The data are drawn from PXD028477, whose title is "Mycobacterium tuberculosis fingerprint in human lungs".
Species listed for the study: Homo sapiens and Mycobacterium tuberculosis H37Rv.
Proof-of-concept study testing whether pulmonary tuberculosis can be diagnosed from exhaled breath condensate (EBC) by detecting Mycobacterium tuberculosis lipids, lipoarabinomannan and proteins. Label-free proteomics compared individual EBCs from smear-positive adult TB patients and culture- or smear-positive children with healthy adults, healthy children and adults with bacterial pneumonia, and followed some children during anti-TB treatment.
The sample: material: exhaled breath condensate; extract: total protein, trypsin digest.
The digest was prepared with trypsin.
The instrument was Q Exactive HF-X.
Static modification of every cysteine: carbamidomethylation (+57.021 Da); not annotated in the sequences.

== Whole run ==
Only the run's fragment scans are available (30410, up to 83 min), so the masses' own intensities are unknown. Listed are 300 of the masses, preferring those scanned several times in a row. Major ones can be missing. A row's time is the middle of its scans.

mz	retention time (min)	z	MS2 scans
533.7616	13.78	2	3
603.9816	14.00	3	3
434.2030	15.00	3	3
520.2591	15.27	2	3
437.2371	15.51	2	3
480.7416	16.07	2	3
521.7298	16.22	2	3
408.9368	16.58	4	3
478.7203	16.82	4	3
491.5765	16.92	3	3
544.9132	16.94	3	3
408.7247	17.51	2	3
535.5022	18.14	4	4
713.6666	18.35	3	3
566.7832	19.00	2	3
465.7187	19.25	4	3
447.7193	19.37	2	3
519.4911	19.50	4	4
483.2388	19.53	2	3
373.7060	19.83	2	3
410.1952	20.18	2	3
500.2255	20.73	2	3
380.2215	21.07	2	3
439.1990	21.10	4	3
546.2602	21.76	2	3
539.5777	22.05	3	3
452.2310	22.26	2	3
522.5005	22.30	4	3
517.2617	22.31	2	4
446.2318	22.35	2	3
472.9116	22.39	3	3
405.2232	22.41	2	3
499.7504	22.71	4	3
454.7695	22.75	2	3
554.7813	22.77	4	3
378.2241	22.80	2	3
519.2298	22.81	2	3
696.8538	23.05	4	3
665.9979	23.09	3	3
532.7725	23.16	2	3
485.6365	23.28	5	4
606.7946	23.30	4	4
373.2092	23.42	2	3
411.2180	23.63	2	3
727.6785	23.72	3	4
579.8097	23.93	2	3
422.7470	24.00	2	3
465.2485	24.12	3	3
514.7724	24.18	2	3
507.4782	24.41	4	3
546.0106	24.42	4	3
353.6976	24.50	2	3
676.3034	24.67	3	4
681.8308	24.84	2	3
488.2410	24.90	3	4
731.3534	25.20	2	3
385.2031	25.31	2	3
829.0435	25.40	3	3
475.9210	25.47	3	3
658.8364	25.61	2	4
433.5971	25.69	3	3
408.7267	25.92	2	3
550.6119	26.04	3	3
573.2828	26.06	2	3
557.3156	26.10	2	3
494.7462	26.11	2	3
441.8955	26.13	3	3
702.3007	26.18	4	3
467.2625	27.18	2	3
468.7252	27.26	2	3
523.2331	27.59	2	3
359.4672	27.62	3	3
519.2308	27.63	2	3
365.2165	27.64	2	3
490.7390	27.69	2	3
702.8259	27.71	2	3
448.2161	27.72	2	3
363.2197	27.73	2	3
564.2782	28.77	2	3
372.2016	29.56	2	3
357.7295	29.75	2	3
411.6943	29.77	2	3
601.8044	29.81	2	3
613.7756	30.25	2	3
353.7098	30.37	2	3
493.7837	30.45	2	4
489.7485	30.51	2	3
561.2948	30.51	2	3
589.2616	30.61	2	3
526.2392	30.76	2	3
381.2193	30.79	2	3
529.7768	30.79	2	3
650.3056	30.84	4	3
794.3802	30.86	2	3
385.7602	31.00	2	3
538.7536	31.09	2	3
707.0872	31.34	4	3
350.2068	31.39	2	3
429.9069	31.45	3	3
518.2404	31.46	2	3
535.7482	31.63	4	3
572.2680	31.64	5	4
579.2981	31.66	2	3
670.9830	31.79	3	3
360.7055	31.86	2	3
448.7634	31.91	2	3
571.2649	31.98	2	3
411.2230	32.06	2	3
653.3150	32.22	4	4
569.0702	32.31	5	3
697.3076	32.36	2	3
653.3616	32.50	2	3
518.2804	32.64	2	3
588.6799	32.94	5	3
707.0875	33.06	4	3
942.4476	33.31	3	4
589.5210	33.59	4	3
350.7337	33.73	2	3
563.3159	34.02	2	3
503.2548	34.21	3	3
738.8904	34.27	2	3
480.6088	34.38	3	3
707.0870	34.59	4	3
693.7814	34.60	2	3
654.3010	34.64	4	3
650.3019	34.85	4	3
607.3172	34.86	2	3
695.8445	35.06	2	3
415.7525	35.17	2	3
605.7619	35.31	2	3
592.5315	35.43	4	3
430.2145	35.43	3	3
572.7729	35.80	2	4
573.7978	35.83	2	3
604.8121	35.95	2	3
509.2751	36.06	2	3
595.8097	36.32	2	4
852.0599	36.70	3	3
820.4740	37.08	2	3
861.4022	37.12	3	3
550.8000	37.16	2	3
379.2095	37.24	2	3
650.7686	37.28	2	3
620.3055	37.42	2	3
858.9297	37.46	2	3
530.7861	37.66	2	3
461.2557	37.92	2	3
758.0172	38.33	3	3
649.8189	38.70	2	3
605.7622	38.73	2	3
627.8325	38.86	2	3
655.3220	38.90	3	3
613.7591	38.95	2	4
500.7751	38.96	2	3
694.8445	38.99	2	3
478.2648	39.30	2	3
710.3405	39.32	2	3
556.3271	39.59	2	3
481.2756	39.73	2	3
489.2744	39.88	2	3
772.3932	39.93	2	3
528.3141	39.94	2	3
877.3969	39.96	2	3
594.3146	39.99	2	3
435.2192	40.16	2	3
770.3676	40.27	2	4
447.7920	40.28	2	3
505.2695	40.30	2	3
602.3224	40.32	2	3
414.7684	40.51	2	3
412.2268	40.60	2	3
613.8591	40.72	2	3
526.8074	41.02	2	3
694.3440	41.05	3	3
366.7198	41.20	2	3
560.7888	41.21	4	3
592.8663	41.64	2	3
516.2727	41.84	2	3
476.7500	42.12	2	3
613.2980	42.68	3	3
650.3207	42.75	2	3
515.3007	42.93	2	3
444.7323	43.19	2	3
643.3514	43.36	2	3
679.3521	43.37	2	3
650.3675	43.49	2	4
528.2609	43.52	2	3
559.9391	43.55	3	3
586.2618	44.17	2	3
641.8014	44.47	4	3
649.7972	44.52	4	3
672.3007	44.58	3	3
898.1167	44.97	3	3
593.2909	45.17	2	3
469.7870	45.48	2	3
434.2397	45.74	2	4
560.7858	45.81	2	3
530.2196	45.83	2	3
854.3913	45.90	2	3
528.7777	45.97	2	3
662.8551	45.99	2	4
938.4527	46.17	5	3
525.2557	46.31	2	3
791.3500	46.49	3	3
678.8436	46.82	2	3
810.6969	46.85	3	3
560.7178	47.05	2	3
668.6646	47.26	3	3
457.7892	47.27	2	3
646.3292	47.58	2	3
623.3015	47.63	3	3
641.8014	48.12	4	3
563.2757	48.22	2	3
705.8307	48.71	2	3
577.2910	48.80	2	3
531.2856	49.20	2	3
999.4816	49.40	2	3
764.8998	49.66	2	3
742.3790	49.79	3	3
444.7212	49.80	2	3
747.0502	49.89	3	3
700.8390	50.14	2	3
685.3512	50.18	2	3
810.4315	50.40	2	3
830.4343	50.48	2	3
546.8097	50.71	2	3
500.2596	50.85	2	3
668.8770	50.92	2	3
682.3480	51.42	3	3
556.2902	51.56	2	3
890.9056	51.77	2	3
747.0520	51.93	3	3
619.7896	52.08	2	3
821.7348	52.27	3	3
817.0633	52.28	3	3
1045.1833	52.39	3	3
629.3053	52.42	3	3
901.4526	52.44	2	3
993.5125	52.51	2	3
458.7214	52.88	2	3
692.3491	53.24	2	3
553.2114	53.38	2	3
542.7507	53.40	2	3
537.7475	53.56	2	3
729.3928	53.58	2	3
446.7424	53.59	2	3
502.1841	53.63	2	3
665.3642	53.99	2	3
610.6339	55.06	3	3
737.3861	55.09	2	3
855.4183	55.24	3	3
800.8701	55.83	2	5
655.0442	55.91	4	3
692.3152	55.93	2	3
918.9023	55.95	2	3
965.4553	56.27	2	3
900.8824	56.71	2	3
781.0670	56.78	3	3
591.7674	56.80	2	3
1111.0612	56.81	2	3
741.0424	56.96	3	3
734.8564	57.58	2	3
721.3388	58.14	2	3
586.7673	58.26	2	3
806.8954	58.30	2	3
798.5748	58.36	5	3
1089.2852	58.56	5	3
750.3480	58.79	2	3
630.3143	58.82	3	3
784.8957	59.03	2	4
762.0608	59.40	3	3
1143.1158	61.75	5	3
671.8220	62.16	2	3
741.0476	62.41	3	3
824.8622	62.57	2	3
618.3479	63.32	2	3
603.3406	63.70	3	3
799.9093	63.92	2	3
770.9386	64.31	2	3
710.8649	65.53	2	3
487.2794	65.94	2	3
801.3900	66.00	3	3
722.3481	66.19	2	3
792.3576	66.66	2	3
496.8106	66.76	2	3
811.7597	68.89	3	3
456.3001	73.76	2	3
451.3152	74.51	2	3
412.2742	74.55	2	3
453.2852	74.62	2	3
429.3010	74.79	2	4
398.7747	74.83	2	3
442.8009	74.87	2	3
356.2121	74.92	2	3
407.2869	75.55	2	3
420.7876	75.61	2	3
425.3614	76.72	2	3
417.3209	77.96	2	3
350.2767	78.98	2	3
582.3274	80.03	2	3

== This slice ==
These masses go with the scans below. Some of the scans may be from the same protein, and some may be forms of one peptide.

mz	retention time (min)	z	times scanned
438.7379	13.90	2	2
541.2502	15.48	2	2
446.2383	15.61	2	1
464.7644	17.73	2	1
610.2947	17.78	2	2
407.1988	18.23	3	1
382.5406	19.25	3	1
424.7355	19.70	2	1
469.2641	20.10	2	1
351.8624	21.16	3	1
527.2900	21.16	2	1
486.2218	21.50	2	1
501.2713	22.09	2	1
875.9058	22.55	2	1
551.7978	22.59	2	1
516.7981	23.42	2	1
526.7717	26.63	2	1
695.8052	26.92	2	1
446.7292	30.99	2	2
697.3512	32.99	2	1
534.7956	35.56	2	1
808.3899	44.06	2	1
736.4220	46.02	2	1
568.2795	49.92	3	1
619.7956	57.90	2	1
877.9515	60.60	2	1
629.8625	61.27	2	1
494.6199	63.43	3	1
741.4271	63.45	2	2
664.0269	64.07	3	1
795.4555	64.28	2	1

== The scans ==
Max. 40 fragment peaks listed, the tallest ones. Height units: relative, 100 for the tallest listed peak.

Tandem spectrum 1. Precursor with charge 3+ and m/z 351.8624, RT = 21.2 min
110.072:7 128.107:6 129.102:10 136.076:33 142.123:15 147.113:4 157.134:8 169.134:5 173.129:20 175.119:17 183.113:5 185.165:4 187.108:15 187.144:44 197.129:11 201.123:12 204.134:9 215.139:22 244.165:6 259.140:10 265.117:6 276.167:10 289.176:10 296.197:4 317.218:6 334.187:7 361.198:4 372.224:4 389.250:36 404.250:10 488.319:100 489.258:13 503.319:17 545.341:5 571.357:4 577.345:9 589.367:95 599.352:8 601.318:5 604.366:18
Candidates:
  YEALPVHPK (probable, 90%)
Peaks accounted for: 147.113 [y1] | 244.165 [y2] | 577.345 [y5] | 289.176 [y5^2+] | 129.102 [y1-H2O] | 265.117 [a2] | 110.072 [immonium H] | 136.076 [immonium Y]

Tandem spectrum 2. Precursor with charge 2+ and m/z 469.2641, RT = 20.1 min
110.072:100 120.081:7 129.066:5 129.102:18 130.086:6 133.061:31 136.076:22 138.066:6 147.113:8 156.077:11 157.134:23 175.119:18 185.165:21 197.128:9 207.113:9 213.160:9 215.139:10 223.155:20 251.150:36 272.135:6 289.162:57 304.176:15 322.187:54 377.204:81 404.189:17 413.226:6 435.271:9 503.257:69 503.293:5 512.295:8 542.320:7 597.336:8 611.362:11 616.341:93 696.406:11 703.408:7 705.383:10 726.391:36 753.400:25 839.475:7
Candidates:
  ALHLVDGGR (confident, 99%)
Peaks accounted for: 175.119 [y1] | 289.162 [y3] | 404.189 [y4] | 503.257 [y5] | 616.341 [y6] | 753.400 [y7] | 377.204 [y7^2+] | 322.187 [b3] | 435.271 [b4] | 272.135 [y3-NH3] | 304.176 [b3-H2O] | 157.134 [a2] | 223.155 [int. LH-CO] | 251.150 [int. LH] | 110.072 [immonium H]
Apparently also in the isolation window: VLDVVHTR (2+), giving 213.160 [b2] | 413.226 [y3] | 512.295 [y4] | 611.362 [y5] | 726.391 [y6] | 839.475 [y7]

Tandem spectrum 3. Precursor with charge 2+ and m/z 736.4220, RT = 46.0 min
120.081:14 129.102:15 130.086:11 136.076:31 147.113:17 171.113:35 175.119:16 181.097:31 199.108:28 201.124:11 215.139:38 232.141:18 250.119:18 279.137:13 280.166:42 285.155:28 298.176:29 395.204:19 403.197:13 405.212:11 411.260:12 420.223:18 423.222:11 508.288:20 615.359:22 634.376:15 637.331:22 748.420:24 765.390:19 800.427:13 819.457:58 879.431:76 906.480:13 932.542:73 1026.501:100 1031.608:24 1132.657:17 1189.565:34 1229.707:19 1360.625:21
Candidates:
  ELPTVIANSTTVVK (confident, 99%)
Peaks accounted for: 147.113 [y1] | 634.376 [y6] | 748.420 [y7] | 819.457 [y8] | 932.542 [y9] | 1031.608 [y10] | 1132.657 [y11] | 1229.707 [y12] | 615.359 [y12^2+] | 129.102 [y1-H2O] | 130.086 [y1-NH3] | 423.222 [b4-H2O] | 215.139 [a2] | 280.166 [int. PTV-H2O] | 298.176 [int. PTV] | 411.260 [int. LPTV]
Apparently also in the isolation window: LGNYFNQELYGR (2+), giving 171.113 [b2] | 175.119 [y1] | 232.141 [y2] | 285.155 [b3] | 395.204 [y3] | 508.288 [y4] | 637.331 [y5] | 765.390 [y6] | 879.431 [y7] | 1026.501 [y8] | 1189.565 [y9] | 1360.625 [y11]

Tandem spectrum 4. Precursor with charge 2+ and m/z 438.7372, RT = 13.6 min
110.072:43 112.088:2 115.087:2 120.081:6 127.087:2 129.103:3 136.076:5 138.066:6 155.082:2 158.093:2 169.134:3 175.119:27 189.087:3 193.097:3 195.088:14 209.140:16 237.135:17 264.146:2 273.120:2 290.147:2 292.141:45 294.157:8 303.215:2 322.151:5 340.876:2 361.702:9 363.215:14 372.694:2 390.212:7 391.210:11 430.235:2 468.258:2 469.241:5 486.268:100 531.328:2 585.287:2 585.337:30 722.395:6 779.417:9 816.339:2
Candidates:
  PGHVPVDR (confident, 99%)
Peaks accounted for: 175.119 [y1] | 290.147 [y2] | 486.268 [y4] | 585.337 [y5] | 722.395 [y6] | 361.702 [y6^2+] | 779.417 [y7] | 390.212 [y7^2+] | 155.082 [b2] | 292.141 [b3] | 391.210 [b4] | 158.093 [y1-NH3] | 273.120 [y2-NH3] | 468.258 [y4-H2O] | 469.241 [y4-NH3] | 127.087 [a2] | 264.146 [a3] | 363.215 [a4] | 195.088 [int. GH] | 209.140 [int. HV-CO] | 237.135 [int. HV] | 294.157 [int. GHV] | 110.072 [immonium H] | 112.088 [immonium R-NH3]

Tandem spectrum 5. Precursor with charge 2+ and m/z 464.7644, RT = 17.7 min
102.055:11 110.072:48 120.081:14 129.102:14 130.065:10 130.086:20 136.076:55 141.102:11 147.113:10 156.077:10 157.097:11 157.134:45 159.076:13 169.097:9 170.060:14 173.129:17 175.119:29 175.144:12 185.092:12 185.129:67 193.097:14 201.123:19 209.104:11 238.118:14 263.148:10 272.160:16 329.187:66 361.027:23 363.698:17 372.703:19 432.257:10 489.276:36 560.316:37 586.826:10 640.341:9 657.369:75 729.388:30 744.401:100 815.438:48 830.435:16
Candidates:
  IASPANTVR (confident, 99%)
Peaks accounted for: 175.119 [y1] | 489.276 [y4] | 560.316 [y5] | 657.369 [y6] | 329.187 [y6^2+] | 744.401 [y7] | 372.703 [y7^2+] | 815.438 [y8] | 185.129 [b2] | 272.160 [b3] | 640.341 [y6-NH3] | 363.698 [y7-H2O^2+] | 157.134 [a2] | 141.102 [int. PA-CO] | 157.097 [int. SP-CO] | 159.076 [int. AS] | 169.097 [int. PA] | 173.129 [int. TV-CO] | 185.092 [int. SP] | 201.123 [int. TV]

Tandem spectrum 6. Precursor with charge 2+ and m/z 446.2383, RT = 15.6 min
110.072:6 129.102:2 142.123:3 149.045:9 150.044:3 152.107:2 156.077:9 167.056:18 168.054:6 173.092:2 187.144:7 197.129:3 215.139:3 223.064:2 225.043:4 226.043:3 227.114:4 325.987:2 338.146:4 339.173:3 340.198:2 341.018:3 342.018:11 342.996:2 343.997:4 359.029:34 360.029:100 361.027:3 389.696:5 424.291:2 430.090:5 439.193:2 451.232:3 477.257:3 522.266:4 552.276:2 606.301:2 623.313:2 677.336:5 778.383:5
Candidates:
  LTAEHLAH (confident, 99%)
Peaks accounted for: 156.077 [y1] | 227.114 [y2] | 340.198 [y3] | 477.257 [y4] | 606.301 [y5] | 677.336 [y6] | 339.173 [y6^2+] | 778.383 [y7] | 389.696 [y7^2+] | 215.139 [b2] | 552.276 [b5] | 197.129 [b2-H2O] | 187.144 [a2] | 110.072 [immonium H]

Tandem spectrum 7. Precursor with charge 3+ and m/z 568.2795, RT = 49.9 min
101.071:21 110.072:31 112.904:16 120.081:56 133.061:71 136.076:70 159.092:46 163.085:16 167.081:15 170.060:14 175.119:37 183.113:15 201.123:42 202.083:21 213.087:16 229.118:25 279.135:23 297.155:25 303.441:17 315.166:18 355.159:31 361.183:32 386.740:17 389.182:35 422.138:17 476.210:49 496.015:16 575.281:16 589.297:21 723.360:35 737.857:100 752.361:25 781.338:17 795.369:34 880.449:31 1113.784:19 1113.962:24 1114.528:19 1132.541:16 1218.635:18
Candidates:
  IDWRPPADYLDADR (confident, 99%)
Peaks accounted for: 175.119 [y1] | 361.183 [y3] | 476.210 [y4] | 589.297 [y5] | 752.361 [y6] | 737.857 [y12^2+] | 795.369 [y13^2+] | 229.118 [b2] | 1114.528 [b9] | 201.123 [a2] | 136.076 [immonium Y] | 159.092 [immonium W]

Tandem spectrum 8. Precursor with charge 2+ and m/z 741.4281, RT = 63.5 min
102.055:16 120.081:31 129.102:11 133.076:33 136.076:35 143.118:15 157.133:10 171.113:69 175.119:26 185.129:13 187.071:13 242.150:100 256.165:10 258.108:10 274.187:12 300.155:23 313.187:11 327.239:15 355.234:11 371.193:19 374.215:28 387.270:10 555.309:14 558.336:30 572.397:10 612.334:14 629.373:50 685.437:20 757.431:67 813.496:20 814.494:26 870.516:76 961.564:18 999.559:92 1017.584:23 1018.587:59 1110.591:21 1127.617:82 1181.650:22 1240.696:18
Candidates:
  VAALQEIQAAIGAAR (confident, 99%)
Peaks accounted for: 175.119 [y1] | 374.215 [y4] | 558.336 [y6] | 629.373 [y7] | 757.431 [y8] | 870.516 [y9] | 999.559 [y10] | 1127.617 [y11] | 1240.696 [y12] | 171.113 [b2] | 242.150 [b3] | 355.234 [b4] | 612.334 [b6] | 1110.591 [y11-NH3] | 555.309 [y11-H2O^2+] | 143.118 [a2] | 327.239 [a4] | 157.133 [int. AL-CO] | 185.129 [int. AL] | 256.165 [int. AAL] | 258.108 [int. QE] | 313.187 [int. ALQ] | 371.193 [int. LQE] | 102.055 [immonium E]
Apparently also in the isolation window: LGEYGFQNALIVR (2+), giving 274.187 [y2] | 300.155 [b3] | 387.270 [y3] | 685.437 [y6] | 813.496 [y7] | 1017.584 [y9]

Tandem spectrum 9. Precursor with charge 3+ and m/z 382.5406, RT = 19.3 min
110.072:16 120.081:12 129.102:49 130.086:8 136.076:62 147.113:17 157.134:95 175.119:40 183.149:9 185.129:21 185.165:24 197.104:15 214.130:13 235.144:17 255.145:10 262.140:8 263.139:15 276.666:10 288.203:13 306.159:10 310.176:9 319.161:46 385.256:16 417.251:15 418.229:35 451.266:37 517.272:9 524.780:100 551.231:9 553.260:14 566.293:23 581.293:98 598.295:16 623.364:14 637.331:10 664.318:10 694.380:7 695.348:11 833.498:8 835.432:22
Candidates:
  PGRPTADYLR (probable, 90%)
  QKKM(ox)YYLR (unlikely, 5%)
The evidence is split between these peptides.
Peaks accounted for, assuming the first: 175.119 [y1] | 288.203 [y2] | 451.266 [y3] | 566.293 [y4] | 637.331 [y5] | 835.432 [y7] | 524.780 [y9^2+] | 255.145 [b5^2+] | 695.348 [b7] | 136.076 [immonium Y]

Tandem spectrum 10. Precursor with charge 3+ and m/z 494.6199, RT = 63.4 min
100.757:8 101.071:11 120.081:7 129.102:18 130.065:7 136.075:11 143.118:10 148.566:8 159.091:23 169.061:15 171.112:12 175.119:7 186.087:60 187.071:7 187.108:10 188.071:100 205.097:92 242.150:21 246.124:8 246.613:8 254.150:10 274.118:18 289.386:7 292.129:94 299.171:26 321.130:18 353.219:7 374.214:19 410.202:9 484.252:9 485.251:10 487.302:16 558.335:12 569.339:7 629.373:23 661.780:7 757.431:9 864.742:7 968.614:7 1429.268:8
The same neutral mass as scan 8, at another charge and at about the same time. Recurring here: scan 8's b2, b3, y1, y4, y6, y7 and y8.
Candidates:
  VAALQEIQAAIGAAR (confident, 99%)
Peaks accounted for: 175.119 [y1] | 374.214 [y4] | 487.302 [y5] | 558.335 [y6] | 629.373 [y7] | 757.431 [y8] | 171.112 [b2] | 242.150 [b3] | 143.118 [a2] | 101.071 [immonium Q]

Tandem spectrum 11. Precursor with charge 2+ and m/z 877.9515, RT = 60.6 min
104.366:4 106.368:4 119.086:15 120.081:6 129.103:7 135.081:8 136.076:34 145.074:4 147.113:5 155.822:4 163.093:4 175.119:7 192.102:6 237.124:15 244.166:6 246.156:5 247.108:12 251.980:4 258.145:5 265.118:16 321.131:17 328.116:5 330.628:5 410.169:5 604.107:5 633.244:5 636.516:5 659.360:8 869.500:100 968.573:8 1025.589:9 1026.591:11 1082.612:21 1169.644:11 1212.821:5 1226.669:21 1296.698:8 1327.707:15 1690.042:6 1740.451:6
Candidates:
  YTYTGSGGVPLGGWLAR (probable, 90%)
Peaks accounted for: 175.119 [y1] | 246.156 [y2] | 659.360 [y6] | 869.500 [y8] | 968.573 [y9] | 1025.589 [y10] | 1082.612 [y11] | 1169.644 [y12] | 1226.669 [y13] | 1327.707 [y14] | 265.118 [b2] | 247.108 [b2-H2O] | 410.169 [b3-H2O] | 237.124 [a2] | 136.076 [immonium Y] | 1026.591 [y10 isotope]

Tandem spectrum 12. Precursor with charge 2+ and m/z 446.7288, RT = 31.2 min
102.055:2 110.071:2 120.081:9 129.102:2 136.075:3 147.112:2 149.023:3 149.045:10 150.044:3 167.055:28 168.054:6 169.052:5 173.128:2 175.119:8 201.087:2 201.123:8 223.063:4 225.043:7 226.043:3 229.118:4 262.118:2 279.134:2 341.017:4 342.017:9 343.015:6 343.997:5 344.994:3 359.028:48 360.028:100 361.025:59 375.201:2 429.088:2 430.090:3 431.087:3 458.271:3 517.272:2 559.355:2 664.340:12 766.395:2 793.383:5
Candidates:
  VEFNIDR (likely, 75%)
Peaks accounted for: 175.119 [y1] | 517.272 [y4] | 664.340 [y5] | 793.383 [y6] | 229.118 [b2] | 201.123 [a2] | 102.055 [immonium E] | 120.081 [immonium F]

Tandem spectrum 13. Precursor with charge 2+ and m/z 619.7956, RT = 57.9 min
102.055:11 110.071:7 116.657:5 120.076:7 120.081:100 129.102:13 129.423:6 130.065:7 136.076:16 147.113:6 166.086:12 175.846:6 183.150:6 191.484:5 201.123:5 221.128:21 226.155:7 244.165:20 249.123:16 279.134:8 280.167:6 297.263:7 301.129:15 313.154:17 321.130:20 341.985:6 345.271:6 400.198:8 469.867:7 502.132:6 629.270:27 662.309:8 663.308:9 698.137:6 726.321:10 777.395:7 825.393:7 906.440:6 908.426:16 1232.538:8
Candidates:
  YHVNDPVTFF (confident, 99%)
Peaks accounted for: 166.086 [y1] | 313.154 [y2] | 301.129 [b2] | 400.198 [b3] | 629.270 [b5] | 726.321 [b6] | 825.393 [b7] | 908.426 [b8-H2O] | 201.123 [int. VT] | 221.128 [int. TF-CO] | 249.123 [int. TF] | 110.071 [immonium H] | 120.081 [immonium F] | 136.076 [immonium Y]

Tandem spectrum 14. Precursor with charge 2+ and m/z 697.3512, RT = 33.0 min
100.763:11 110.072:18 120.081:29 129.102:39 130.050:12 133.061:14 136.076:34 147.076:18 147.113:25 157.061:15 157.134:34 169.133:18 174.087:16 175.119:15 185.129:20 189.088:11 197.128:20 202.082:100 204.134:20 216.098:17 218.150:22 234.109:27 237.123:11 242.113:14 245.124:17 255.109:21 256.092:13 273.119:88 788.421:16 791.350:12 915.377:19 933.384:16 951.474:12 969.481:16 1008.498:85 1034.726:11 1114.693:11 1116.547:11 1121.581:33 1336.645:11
Candidates:
  NSAIGYEEAAAVAK (confident, 99%)
Peaks accounted for: 147.113 [y1] | 218.150 [y2] | 788.421 [y8] | 951.474 [y9] | 1008.498 [y10] | 1121.581 [y11] | 202.082 [b2] | 273.119 [b3] | 129.102 [y1-H2O] | 255.109 [b3-H2O] | 256.092 [b3-NH3] | 174.087 [a2] | 245.124 [a3] | 157.134 [int. AI-CO] | 185.129 [int. AI] | 136.076 [immonium Y]

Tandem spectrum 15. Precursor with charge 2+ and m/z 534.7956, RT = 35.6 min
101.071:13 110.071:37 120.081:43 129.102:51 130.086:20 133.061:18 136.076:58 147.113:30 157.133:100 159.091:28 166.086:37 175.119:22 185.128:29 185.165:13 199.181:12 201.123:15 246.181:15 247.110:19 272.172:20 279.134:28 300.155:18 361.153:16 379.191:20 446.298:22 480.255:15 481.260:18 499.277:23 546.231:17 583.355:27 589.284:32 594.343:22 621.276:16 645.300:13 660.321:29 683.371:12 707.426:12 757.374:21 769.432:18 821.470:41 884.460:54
Candidates:
  ALDWHTVVK (confident, 99%)
Peaks accounted for: 147.113 [y1] | 246.181 [y2] | 446.298 [y4] | 583.355 [y5] | 769.432 [y6] | 884.460 [y7] | 499.277 [y8^2+] | 185.128 [b2] | 300.155 [b3] | 129.102 [y1-H2O] | 130.086 [y1-NH3] | 157.133 [a2] | 110.071 [immonium H] | 159.091 [immonium W]
Apparently also in the isolation window: SGTHYVLSPANWNR (3+), giving 175.119 [y1] | 546.231 [b5] | 589.284 [y4] | 645.300 [b6] | 660.321 [y5] | 757.374 [y6]

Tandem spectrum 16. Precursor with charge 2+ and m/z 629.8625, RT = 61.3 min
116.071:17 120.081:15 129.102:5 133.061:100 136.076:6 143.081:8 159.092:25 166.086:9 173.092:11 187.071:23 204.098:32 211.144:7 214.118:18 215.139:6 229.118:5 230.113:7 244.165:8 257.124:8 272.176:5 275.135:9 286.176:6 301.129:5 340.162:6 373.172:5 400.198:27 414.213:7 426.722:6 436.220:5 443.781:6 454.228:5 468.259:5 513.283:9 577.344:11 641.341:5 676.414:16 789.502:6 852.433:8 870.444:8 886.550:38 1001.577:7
Candidates:
  SGIDPIVFGVVR (probable, 90%)
Peaks accounted for: 577.344 [y5] | 676.414 [y6] | 789.502 [y7] | 886.550 [y8] | 443.781 [y8^2+] | 1001.577 [y9] | 373.172 [b4] | 120.081 [immonium F]

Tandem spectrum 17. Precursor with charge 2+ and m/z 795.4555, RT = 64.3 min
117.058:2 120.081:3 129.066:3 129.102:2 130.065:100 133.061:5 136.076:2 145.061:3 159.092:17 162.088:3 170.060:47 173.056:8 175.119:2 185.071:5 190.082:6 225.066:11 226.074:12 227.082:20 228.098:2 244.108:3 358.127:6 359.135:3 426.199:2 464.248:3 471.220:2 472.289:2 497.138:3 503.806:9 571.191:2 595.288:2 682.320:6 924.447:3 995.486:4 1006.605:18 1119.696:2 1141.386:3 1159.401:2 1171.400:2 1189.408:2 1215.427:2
Candidates:
  GANDLLPPGGLIPLSR (possible, 60%)
Peaks accounted for: 175.119 [y1] | 472.289 [y4] | 1006.605 [y10] | 503.806 [y10^2+] | 1119.696 [y11] | 129.066 [b2] | 471.220 [b5]

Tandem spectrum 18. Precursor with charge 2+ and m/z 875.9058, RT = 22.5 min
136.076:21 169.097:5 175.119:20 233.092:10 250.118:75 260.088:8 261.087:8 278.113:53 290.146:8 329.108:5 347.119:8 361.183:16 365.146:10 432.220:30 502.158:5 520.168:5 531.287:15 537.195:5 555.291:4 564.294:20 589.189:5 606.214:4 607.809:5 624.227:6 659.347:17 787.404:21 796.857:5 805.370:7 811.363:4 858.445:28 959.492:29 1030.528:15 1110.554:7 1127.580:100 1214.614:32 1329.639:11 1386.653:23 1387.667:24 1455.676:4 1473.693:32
Candidates:
  NYSGDSPATAQQVAADR (confident, 99%)
Peaks accounted for: 175.119 [y1] | 290.146 [y2] | 361.183 [y3] | 432.220 [y4] | 531.287 [y5] | 659.347 [y6] | 787.404 [y7] | 858.445 [y8] | 959.492 [y9] | 1030.528 [y10] | 1127.580 [y11] | 564.294 [y11^2+] | 1214.614 [y12] | 607.809 [y12^2+] | 1329.639 [y13] | 1386.653 [y14] | 1473.693 [y15] | 278.113 [b2] | 365.146 [b3] | 537.195 [b5] | 624.227 [b6] | 1110.554 [y11-NH3] | 555.291 [y11-H2O^2+] | 1455.676 [y15-H2O] | 261.087 [b2-NH3] | 520.168 [b5-NH3] | 606.214 [b6-H2O] | 250.118 [a2] | 169.097 [int. PA] | 260.088 [int. SGD] | 347.119 [int. SGDS] | 136.076 [immonium Y] | 1387.667 [y14 isotope]

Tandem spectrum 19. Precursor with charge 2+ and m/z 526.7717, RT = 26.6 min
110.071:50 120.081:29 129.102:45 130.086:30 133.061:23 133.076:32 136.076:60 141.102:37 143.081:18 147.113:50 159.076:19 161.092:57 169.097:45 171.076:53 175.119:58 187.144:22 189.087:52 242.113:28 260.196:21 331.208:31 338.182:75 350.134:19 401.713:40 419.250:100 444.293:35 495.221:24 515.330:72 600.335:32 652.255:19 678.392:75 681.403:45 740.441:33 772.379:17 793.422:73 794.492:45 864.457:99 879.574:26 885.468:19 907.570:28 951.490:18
Candidates:
  TSADYAIVGR (confident, 99%)
Peaks accounted for: 175.119 [y1] | 331.208 [y3] | 444.293 [y4] | 515.330 [y5] | 678.392 [y6] | 793.422 [y7] | 864.457 [y8] | 951.490 [y9] | 189.087 [b2] | 171.076 [b2-H2O] | 242.113 [b3-H2O] | 161.092 [a2] | 159.076 [int. SA] | 350.134 [int. ADY] | 136.076 [immonium Y]

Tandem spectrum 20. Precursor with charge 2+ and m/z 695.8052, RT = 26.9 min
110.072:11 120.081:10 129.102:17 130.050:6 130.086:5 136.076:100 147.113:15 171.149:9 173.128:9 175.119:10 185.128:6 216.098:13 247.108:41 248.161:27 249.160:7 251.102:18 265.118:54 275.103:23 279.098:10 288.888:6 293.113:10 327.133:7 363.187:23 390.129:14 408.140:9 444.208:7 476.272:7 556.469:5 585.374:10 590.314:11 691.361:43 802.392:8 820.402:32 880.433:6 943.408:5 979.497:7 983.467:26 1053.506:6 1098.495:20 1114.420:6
Candidates:
  EYDYETNIDTK (confident, 99%)
Peaks accounted for: 147.113 [y1] | 248.161 [y2] | 363.187 [y3] | 476.272 [y4] | 590.314 [y5] | 691.361 [y6] | 820.402 [y7] | 983.467 [y8] | 1098.495 [y9] | 293.113 [b2] | 408.140 [b3] | 129.102 [y1-H2O] | 130.086 [y1-NH3] | 802.392 [y7-H2O] | 275.103 [b2-H2O] | 390.129 [b3-H2O] | 265.118 [a2] | 216.098 [int. TN] | 251.102 [int. YD-CO] | 279.098 [int. YD] | 444.208 [int. TNID] | 136.076 [immonium Y]

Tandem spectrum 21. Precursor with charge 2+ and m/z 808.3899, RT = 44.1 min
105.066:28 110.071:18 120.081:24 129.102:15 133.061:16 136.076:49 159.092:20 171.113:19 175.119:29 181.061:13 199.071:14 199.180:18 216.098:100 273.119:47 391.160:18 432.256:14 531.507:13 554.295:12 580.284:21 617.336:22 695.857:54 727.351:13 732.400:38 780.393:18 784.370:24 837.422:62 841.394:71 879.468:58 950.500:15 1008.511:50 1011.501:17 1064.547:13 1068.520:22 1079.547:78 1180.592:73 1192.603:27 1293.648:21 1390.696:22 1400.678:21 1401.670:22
Candidates:
  TNGYTAEFSNVSGLR (confident, 99%)
Peaks accounted for: 175.119 [y1] | 432.256 [y4] | 732.400 [y7] | 879.468 [y8] | 1008.511 [y9] | 1079.547 [y10] | 1180.592 [y11] | 1400.678 [y13] | 216.098 [b2] | 273.119 [b3] | 199.071 [b2-NH3] | 171.113 [int. GL] | 120.081 [immonium F] | 136.076 [immonium Y] | 1401.670 [y13 isotope]

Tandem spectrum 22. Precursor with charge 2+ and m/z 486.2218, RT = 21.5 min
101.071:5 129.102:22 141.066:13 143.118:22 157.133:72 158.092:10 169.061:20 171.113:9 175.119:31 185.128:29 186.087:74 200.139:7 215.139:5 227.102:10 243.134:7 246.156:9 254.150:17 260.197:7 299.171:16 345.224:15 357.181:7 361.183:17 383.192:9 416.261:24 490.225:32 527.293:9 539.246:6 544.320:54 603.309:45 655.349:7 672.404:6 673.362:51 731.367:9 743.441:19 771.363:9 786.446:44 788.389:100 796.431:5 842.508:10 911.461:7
Candidates:
  VAMMYNDK (probable, 90%)
Peaks accounted for: 539.246 [y4] | 171.113 [b2] | 129.102 [y1-H2O] | 143.118 [a2]
Apparently also in the isolation window: ANLEQAGLR (2+), giving 175.119 [y1] | 186.087 [b2] | 299.171 [b3] | 345.224 [y3] | 416.261 [y4] | 544.320 [y5] | 673.362 [y6] | 786.446 [y7]

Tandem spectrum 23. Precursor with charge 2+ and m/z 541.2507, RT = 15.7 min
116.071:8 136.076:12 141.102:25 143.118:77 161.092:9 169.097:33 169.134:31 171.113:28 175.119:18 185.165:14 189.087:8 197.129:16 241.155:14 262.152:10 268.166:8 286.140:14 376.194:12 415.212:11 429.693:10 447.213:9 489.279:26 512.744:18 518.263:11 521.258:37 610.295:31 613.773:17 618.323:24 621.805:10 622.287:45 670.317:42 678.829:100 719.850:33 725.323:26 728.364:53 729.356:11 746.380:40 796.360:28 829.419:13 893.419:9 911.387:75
Candidates:
  AVDADSANYR (probable, 95%)
Peaks accounted for: 175.119 [y1] | 610.295 [y5] | 725.323 [y6] | 796.360 [y7] | 911.387 [y8] | 171.113 [b2] | 286.140 [b3] | 143.118 [a2] | 136.076 [immonium Y]
Apparently also in the isolation window: STM(ox)QELNSR (2+), giving 189.087 [b2] | 262.152 [y2] | 376.194 [y3] | 489.279 [y4] | 618.323 [y5] | 746.380 [y6] | 893.419 [y7]

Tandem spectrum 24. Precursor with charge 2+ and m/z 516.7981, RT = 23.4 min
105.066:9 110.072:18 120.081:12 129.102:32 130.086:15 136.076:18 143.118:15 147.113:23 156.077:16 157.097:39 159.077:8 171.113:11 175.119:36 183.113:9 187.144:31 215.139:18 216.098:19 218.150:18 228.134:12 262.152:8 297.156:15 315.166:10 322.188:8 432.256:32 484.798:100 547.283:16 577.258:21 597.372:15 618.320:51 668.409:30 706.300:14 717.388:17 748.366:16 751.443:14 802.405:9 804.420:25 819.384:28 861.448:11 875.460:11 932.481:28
Candidates:
  RLDVLAM(ox)AK (probable, 90%)
Peaks accounted for: 147.113 [y1] | 218.150 [y2] | 597.372 [b5] | 668.409 [b6] | 129.102 [y1-H2O] | 130.086 [y1-NH3] | 751.443 [b7-CH4SO] | 484.798 [parent-CH4SO^2+]
Apparently also in the isolation window: VGASVADGLSR (2+), giving 157.097 [b2] | 175.119 [y1] | 228.134 [b3] | 262.152 [y2] | 315.166 [b4] | 432.256 [y4] | 547.283 [y5] | 618.320 [y6] | 717.388 [y7] | 804.420 [y8] | 875.460 [y9] | 932.481 [y10]

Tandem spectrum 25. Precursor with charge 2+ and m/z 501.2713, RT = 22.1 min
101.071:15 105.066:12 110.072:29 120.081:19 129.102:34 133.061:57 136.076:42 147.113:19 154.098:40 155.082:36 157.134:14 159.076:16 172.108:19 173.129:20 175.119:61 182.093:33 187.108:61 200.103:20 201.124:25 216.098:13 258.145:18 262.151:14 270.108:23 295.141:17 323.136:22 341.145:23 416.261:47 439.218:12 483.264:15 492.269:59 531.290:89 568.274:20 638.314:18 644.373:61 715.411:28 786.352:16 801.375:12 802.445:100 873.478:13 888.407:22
Candidates:
  QASALDIQR (confident, 99%)
Peaks accounted for: 175.119 [y1] | 416.261 [y3] | 531.290 [y4] | 644.373 [y5] | 715.411 [y6] | 802.445 [y7] | 873.478 [y8] | 200.103 [b2] | 182.093 [b2-H2O] | 270.108 [b3-NH3] | 341.145 [b4-NH3] | 568.274 [b6-H2O] | 101.071 [a1] | 172.108 [a2] | 492.269 [parent-H2O^2+] | 159.076 [int. AS]
Apparently also in the isolation window: ISYAQYEK (2+), giving 147.113 [y1] | 201.124 [b2] | 439.218 [y3] | 638.314 [y5] | 801.375 [y6] | 888.407 [y7]

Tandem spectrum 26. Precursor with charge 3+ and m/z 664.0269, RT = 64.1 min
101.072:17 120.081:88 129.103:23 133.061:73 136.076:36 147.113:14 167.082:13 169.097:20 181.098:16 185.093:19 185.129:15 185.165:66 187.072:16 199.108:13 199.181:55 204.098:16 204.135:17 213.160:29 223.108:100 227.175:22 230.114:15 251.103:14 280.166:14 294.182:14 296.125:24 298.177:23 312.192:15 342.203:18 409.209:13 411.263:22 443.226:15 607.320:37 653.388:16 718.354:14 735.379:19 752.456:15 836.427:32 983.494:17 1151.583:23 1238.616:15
Candidates:
  LLDPTIVSPAFTQFQQGK (confident, 99%)
Peaks accounted for: 147.113 [y1] | 204.135 [y2] | 607.320 [y5] | 735.379 [y6] | 836.427 [y7] | 983.494 [y8] | 1151.583 [y10] | 1238.616 [y11] | 227.175 [b2] | 342.203 [b3] | 653.388 [b6] | 752.456 [b7] | 129.103 [y1-H2O] | 443.226 [y4-NH3] | 718.354 [y6-NH3] | 199.181 [a2] | 294.182 [int. PTI-H2O] | 312.192 [int. PTI] | 411.263 [int. PTIV] | 101.072 [immonium Q] | 120.081 [immonium F]

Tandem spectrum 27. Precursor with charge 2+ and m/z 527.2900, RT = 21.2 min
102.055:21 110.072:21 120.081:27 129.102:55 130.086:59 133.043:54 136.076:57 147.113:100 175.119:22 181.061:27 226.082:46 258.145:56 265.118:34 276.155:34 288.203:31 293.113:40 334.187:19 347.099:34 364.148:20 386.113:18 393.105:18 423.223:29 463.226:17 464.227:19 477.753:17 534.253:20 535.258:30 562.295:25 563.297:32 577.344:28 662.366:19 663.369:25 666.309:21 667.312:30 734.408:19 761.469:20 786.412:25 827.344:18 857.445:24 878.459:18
Candidates:
  YEALPVHPK (probable, 90%)
Peaks accounted for: 147.113 [y1] | 577.344 [y5] | 761.469 [y7] | 293.113 [b2] | 364.148 [b3] | 129.102 [y1-H2O] | 130.086 [y1-NH3] | 265.118 [a2] | 334.187 [int. PVH] | 102.055 [immonium E] | 110.072 [immonium H] | 136.076 [immonium Y]

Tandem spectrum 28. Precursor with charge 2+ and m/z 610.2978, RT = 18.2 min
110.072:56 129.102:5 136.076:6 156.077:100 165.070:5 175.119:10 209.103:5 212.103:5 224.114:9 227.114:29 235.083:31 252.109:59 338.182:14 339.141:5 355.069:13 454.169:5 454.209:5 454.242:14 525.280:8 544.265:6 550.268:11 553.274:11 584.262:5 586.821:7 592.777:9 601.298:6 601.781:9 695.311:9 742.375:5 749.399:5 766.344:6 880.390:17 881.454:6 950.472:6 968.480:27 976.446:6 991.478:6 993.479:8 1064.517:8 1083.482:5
Candidates:
  NHSDQLAGGLAH (confident, 99%)
Peaks accounted for: 156.077 [y1] | 227.114 [y2] | 454.242 [y5] | 525.280 [y6] | 881.454 [y9] | 968.480 [y10] | 553.274 [y11^2+] | 252.109 [b2] | 339.141 [b3] | 454.169 [b4] | 695.311 [b6] | 766.344 [b7] | 880.390 [b9] | 993.479 [b10] | 1064.517 [b11] | 209.103 [y2-H2O] | 749.399 [y8-NH3] | 950.472 [y10-H2O] | 544.265 [y11-H2O^2+] | 235.083 [b2-NH3] | 976.446 [b10-NH3] | 224.114 [a2] | 601.298 [parent-H2O^2+] | 601.781 [parent-NH3^2+] | 110.072 [immonium H]

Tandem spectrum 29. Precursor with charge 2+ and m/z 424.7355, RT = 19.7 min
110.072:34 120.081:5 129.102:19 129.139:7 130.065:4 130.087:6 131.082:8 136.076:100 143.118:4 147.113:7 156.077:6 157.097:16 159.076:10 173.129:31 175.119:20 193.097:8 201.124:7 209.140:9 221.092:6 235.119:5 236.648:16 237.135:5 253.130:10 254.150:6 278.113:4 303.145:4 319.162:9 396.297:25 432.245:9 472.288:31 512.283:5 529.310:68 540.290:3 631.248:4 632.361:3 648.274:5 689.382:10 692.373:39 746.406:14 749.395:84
Candidates:
  VGYGPTVR (confident, 99%)
Peaks accounted for: 175.119 [y1] | 472.288 [y4] | 236.648 [y4^2+] | 529.310 [y5] | 692.373 [y6] | 749.395 [y7] | 157.097 [b2] | 512.283 [y5-NH3] | 129.102 [a2] | 173.129 [int. TV-CO] | 193.097 [int. GY-CO] | 201.124 [int. TV] | 221.092 [int. GY] | 278.113 [int. GYG] | 136.076 [immonium Y]

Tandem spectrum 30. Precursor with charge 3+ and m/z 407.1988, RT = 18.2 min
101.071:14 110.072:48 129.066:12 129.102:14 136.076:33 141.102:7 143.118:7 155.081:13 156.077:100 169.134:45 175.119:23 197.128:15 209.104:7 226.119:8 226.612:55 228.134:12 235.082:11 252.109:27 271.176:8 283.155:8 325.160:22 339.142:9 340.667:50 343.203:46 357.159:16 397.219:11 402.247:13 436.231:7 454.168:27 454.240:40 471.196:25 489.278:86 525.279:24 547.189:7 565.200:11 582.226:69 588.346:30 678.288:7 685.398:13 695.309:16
The same neutral mass as scan 28, in a different charge state and at about the same time. Recurring here: scan 28's b2, b3, b4, b6, y1, y5 and y6.
Candidates:
  NHSDQLAGGLAH (confident, 99%)
Peaks accounted for: 156.077 [y1] | 397.219 [y4] | 454.240 [y5] | 525.279 [y6] | 252.109 [b2] | 339.142 [b3] | 454.168 [b4] | 582.226 [b5] | 695.309 [b6] | 209.104 [y2-H2O] | 235.082 [b2-NH3] | 565.200 [b5-NH3] | 678.288 [b6-NH3] | 129.066 [int. AG] | 228.134 [int. GGL] | 101.071 [immonium Q] | 110.072 [immonium H]

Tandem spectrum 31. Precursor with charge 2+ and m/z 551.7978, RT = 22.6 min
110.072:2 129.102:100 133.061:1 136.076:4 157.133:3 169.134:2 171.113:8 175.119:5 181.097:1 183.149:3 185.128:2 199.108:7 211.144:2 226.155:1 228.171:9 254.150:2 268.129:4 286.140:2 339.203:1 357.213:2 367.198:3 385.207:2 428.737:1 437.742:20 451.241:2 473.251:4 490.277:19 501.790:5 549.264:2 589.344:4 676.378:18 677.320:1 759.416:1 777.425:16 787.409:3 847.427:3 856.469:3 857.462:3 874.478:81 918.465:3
Candidates:
  ALAGLQSASER (probable, 90%)
Peaks accounted for: 175.119 [y1] | 549.264 [y5] | 677.320 [y6] | 847.427 [y8] | 918.465 [y9] | 185.128 [b2] | 157.133 [a2] | 228.171 [a3]

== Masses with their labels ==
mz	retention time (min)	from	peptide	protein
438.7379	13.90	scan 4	PGHVPVDR	Rv3633
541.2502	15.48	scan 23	AVDADSANYR	fumC
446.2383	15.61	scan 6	LTAEHLAH	Rv2953
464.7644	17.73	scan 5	IASPANTVR	Rv3193c
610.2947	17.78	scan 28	NHSDQLAGGLAH	mce1B
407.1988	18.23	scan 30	NHSDQLAGGLAH	mce1B
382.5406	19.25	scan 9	PGRPTADYLR	-
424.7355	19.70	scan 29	VGYGPTVR	Rv3193c
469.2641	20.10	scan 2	ALHLVDGGR	mce1B
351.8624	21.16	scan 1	YEALPVHPK	Rv3633
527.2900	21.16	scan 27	YEALPVHPK	Rv3633
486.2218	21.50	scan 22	VAMMYNDK	Rv3193c
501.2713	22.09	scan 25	QASALDIQR	pafA
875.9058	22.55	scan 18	NYSGDSPATAQQVAADR	Rv3193c
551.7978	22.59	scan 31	ALAGLQSASER	narS
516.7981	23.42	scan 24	RLDVLAM(ox)AK	fumC
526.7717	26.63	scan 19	TSADYAIVGR	Rv3193c
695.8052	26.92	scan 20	EYDYETNIDTK	Rv3193c
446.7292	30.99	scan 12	VEFNIDR (uncertain)	mce1B, if the peptide is right
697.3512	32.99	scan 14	NSAIGYEEAAAVAK	fumC
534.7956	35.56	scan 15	ALDWHTVVK	fumC
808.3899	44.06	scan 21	TNGYTAEFSNVSGLR	mce1B
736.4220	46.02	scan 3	ELPTVIANSTTVVK	Rv3633
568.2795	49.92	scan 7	IDWRPPADYLDADR	Rv3633
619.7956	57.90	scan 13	YHVNDPVTFF	Rv3193c
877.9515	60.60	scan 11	YTYTGSGGVPLGGWLAR	Rv3193c
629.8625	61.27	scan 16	SGIDPIVFGVVR	narS
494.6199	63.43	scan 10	VAALQEIQAAIGAAR	Rv3193c
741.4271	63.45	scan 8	VAALQEIQAAIGAAR	Rv3193c
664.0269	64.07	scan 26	LLDPTIVSPAFTQFQQGK	Rv3193c
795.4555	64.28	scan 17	GANDLLPPGGLIPLSR (uncertain)	mce1B, if the peptide is right

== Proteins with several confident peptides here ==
- Scans 1, 3, 4, 7 and 27: 4 peptides of Uncharacterized protein Rv3633 (Rv3633, P9WI89). These scans cover residues 44-57, 62-69, 87-95 and 261-274 of its 291 residues.
- Scans 2, 21, 28 and 30: 3 peptides of Mce-family protein Mce1B (mce1B, O07414). These scans cover residues 36-50, 67-75 and 234-245 of its 346 residues. Scans 12 and 17 may belong here too.
- Scans 5, 8, 10, 11, 13, 18, 19, 20, 22, 26 and 29: 10 peptides of UPF0182 protein Rv3193c (Rv3193c, P9WFL3). These scans cover residues 346-362, 370-387, 444-452, 500-509, 515-525, 527-543, 713-722, 871-886 and 949-963 of its 992 residues.
- Scans 14, 15, 23 and 24: 4 peptides of Fumarate hydratase class II (fumC, P9WN93). These scans cover residues 2-11, 174-182, 413-426 and 457-465 of its 474 residues.
- Scans 16 and 31: 2 peptides of Sensor histidine kinase NarS (narS, O53857). These scans cover residues 271-281 and 328-339 of its 425 residues.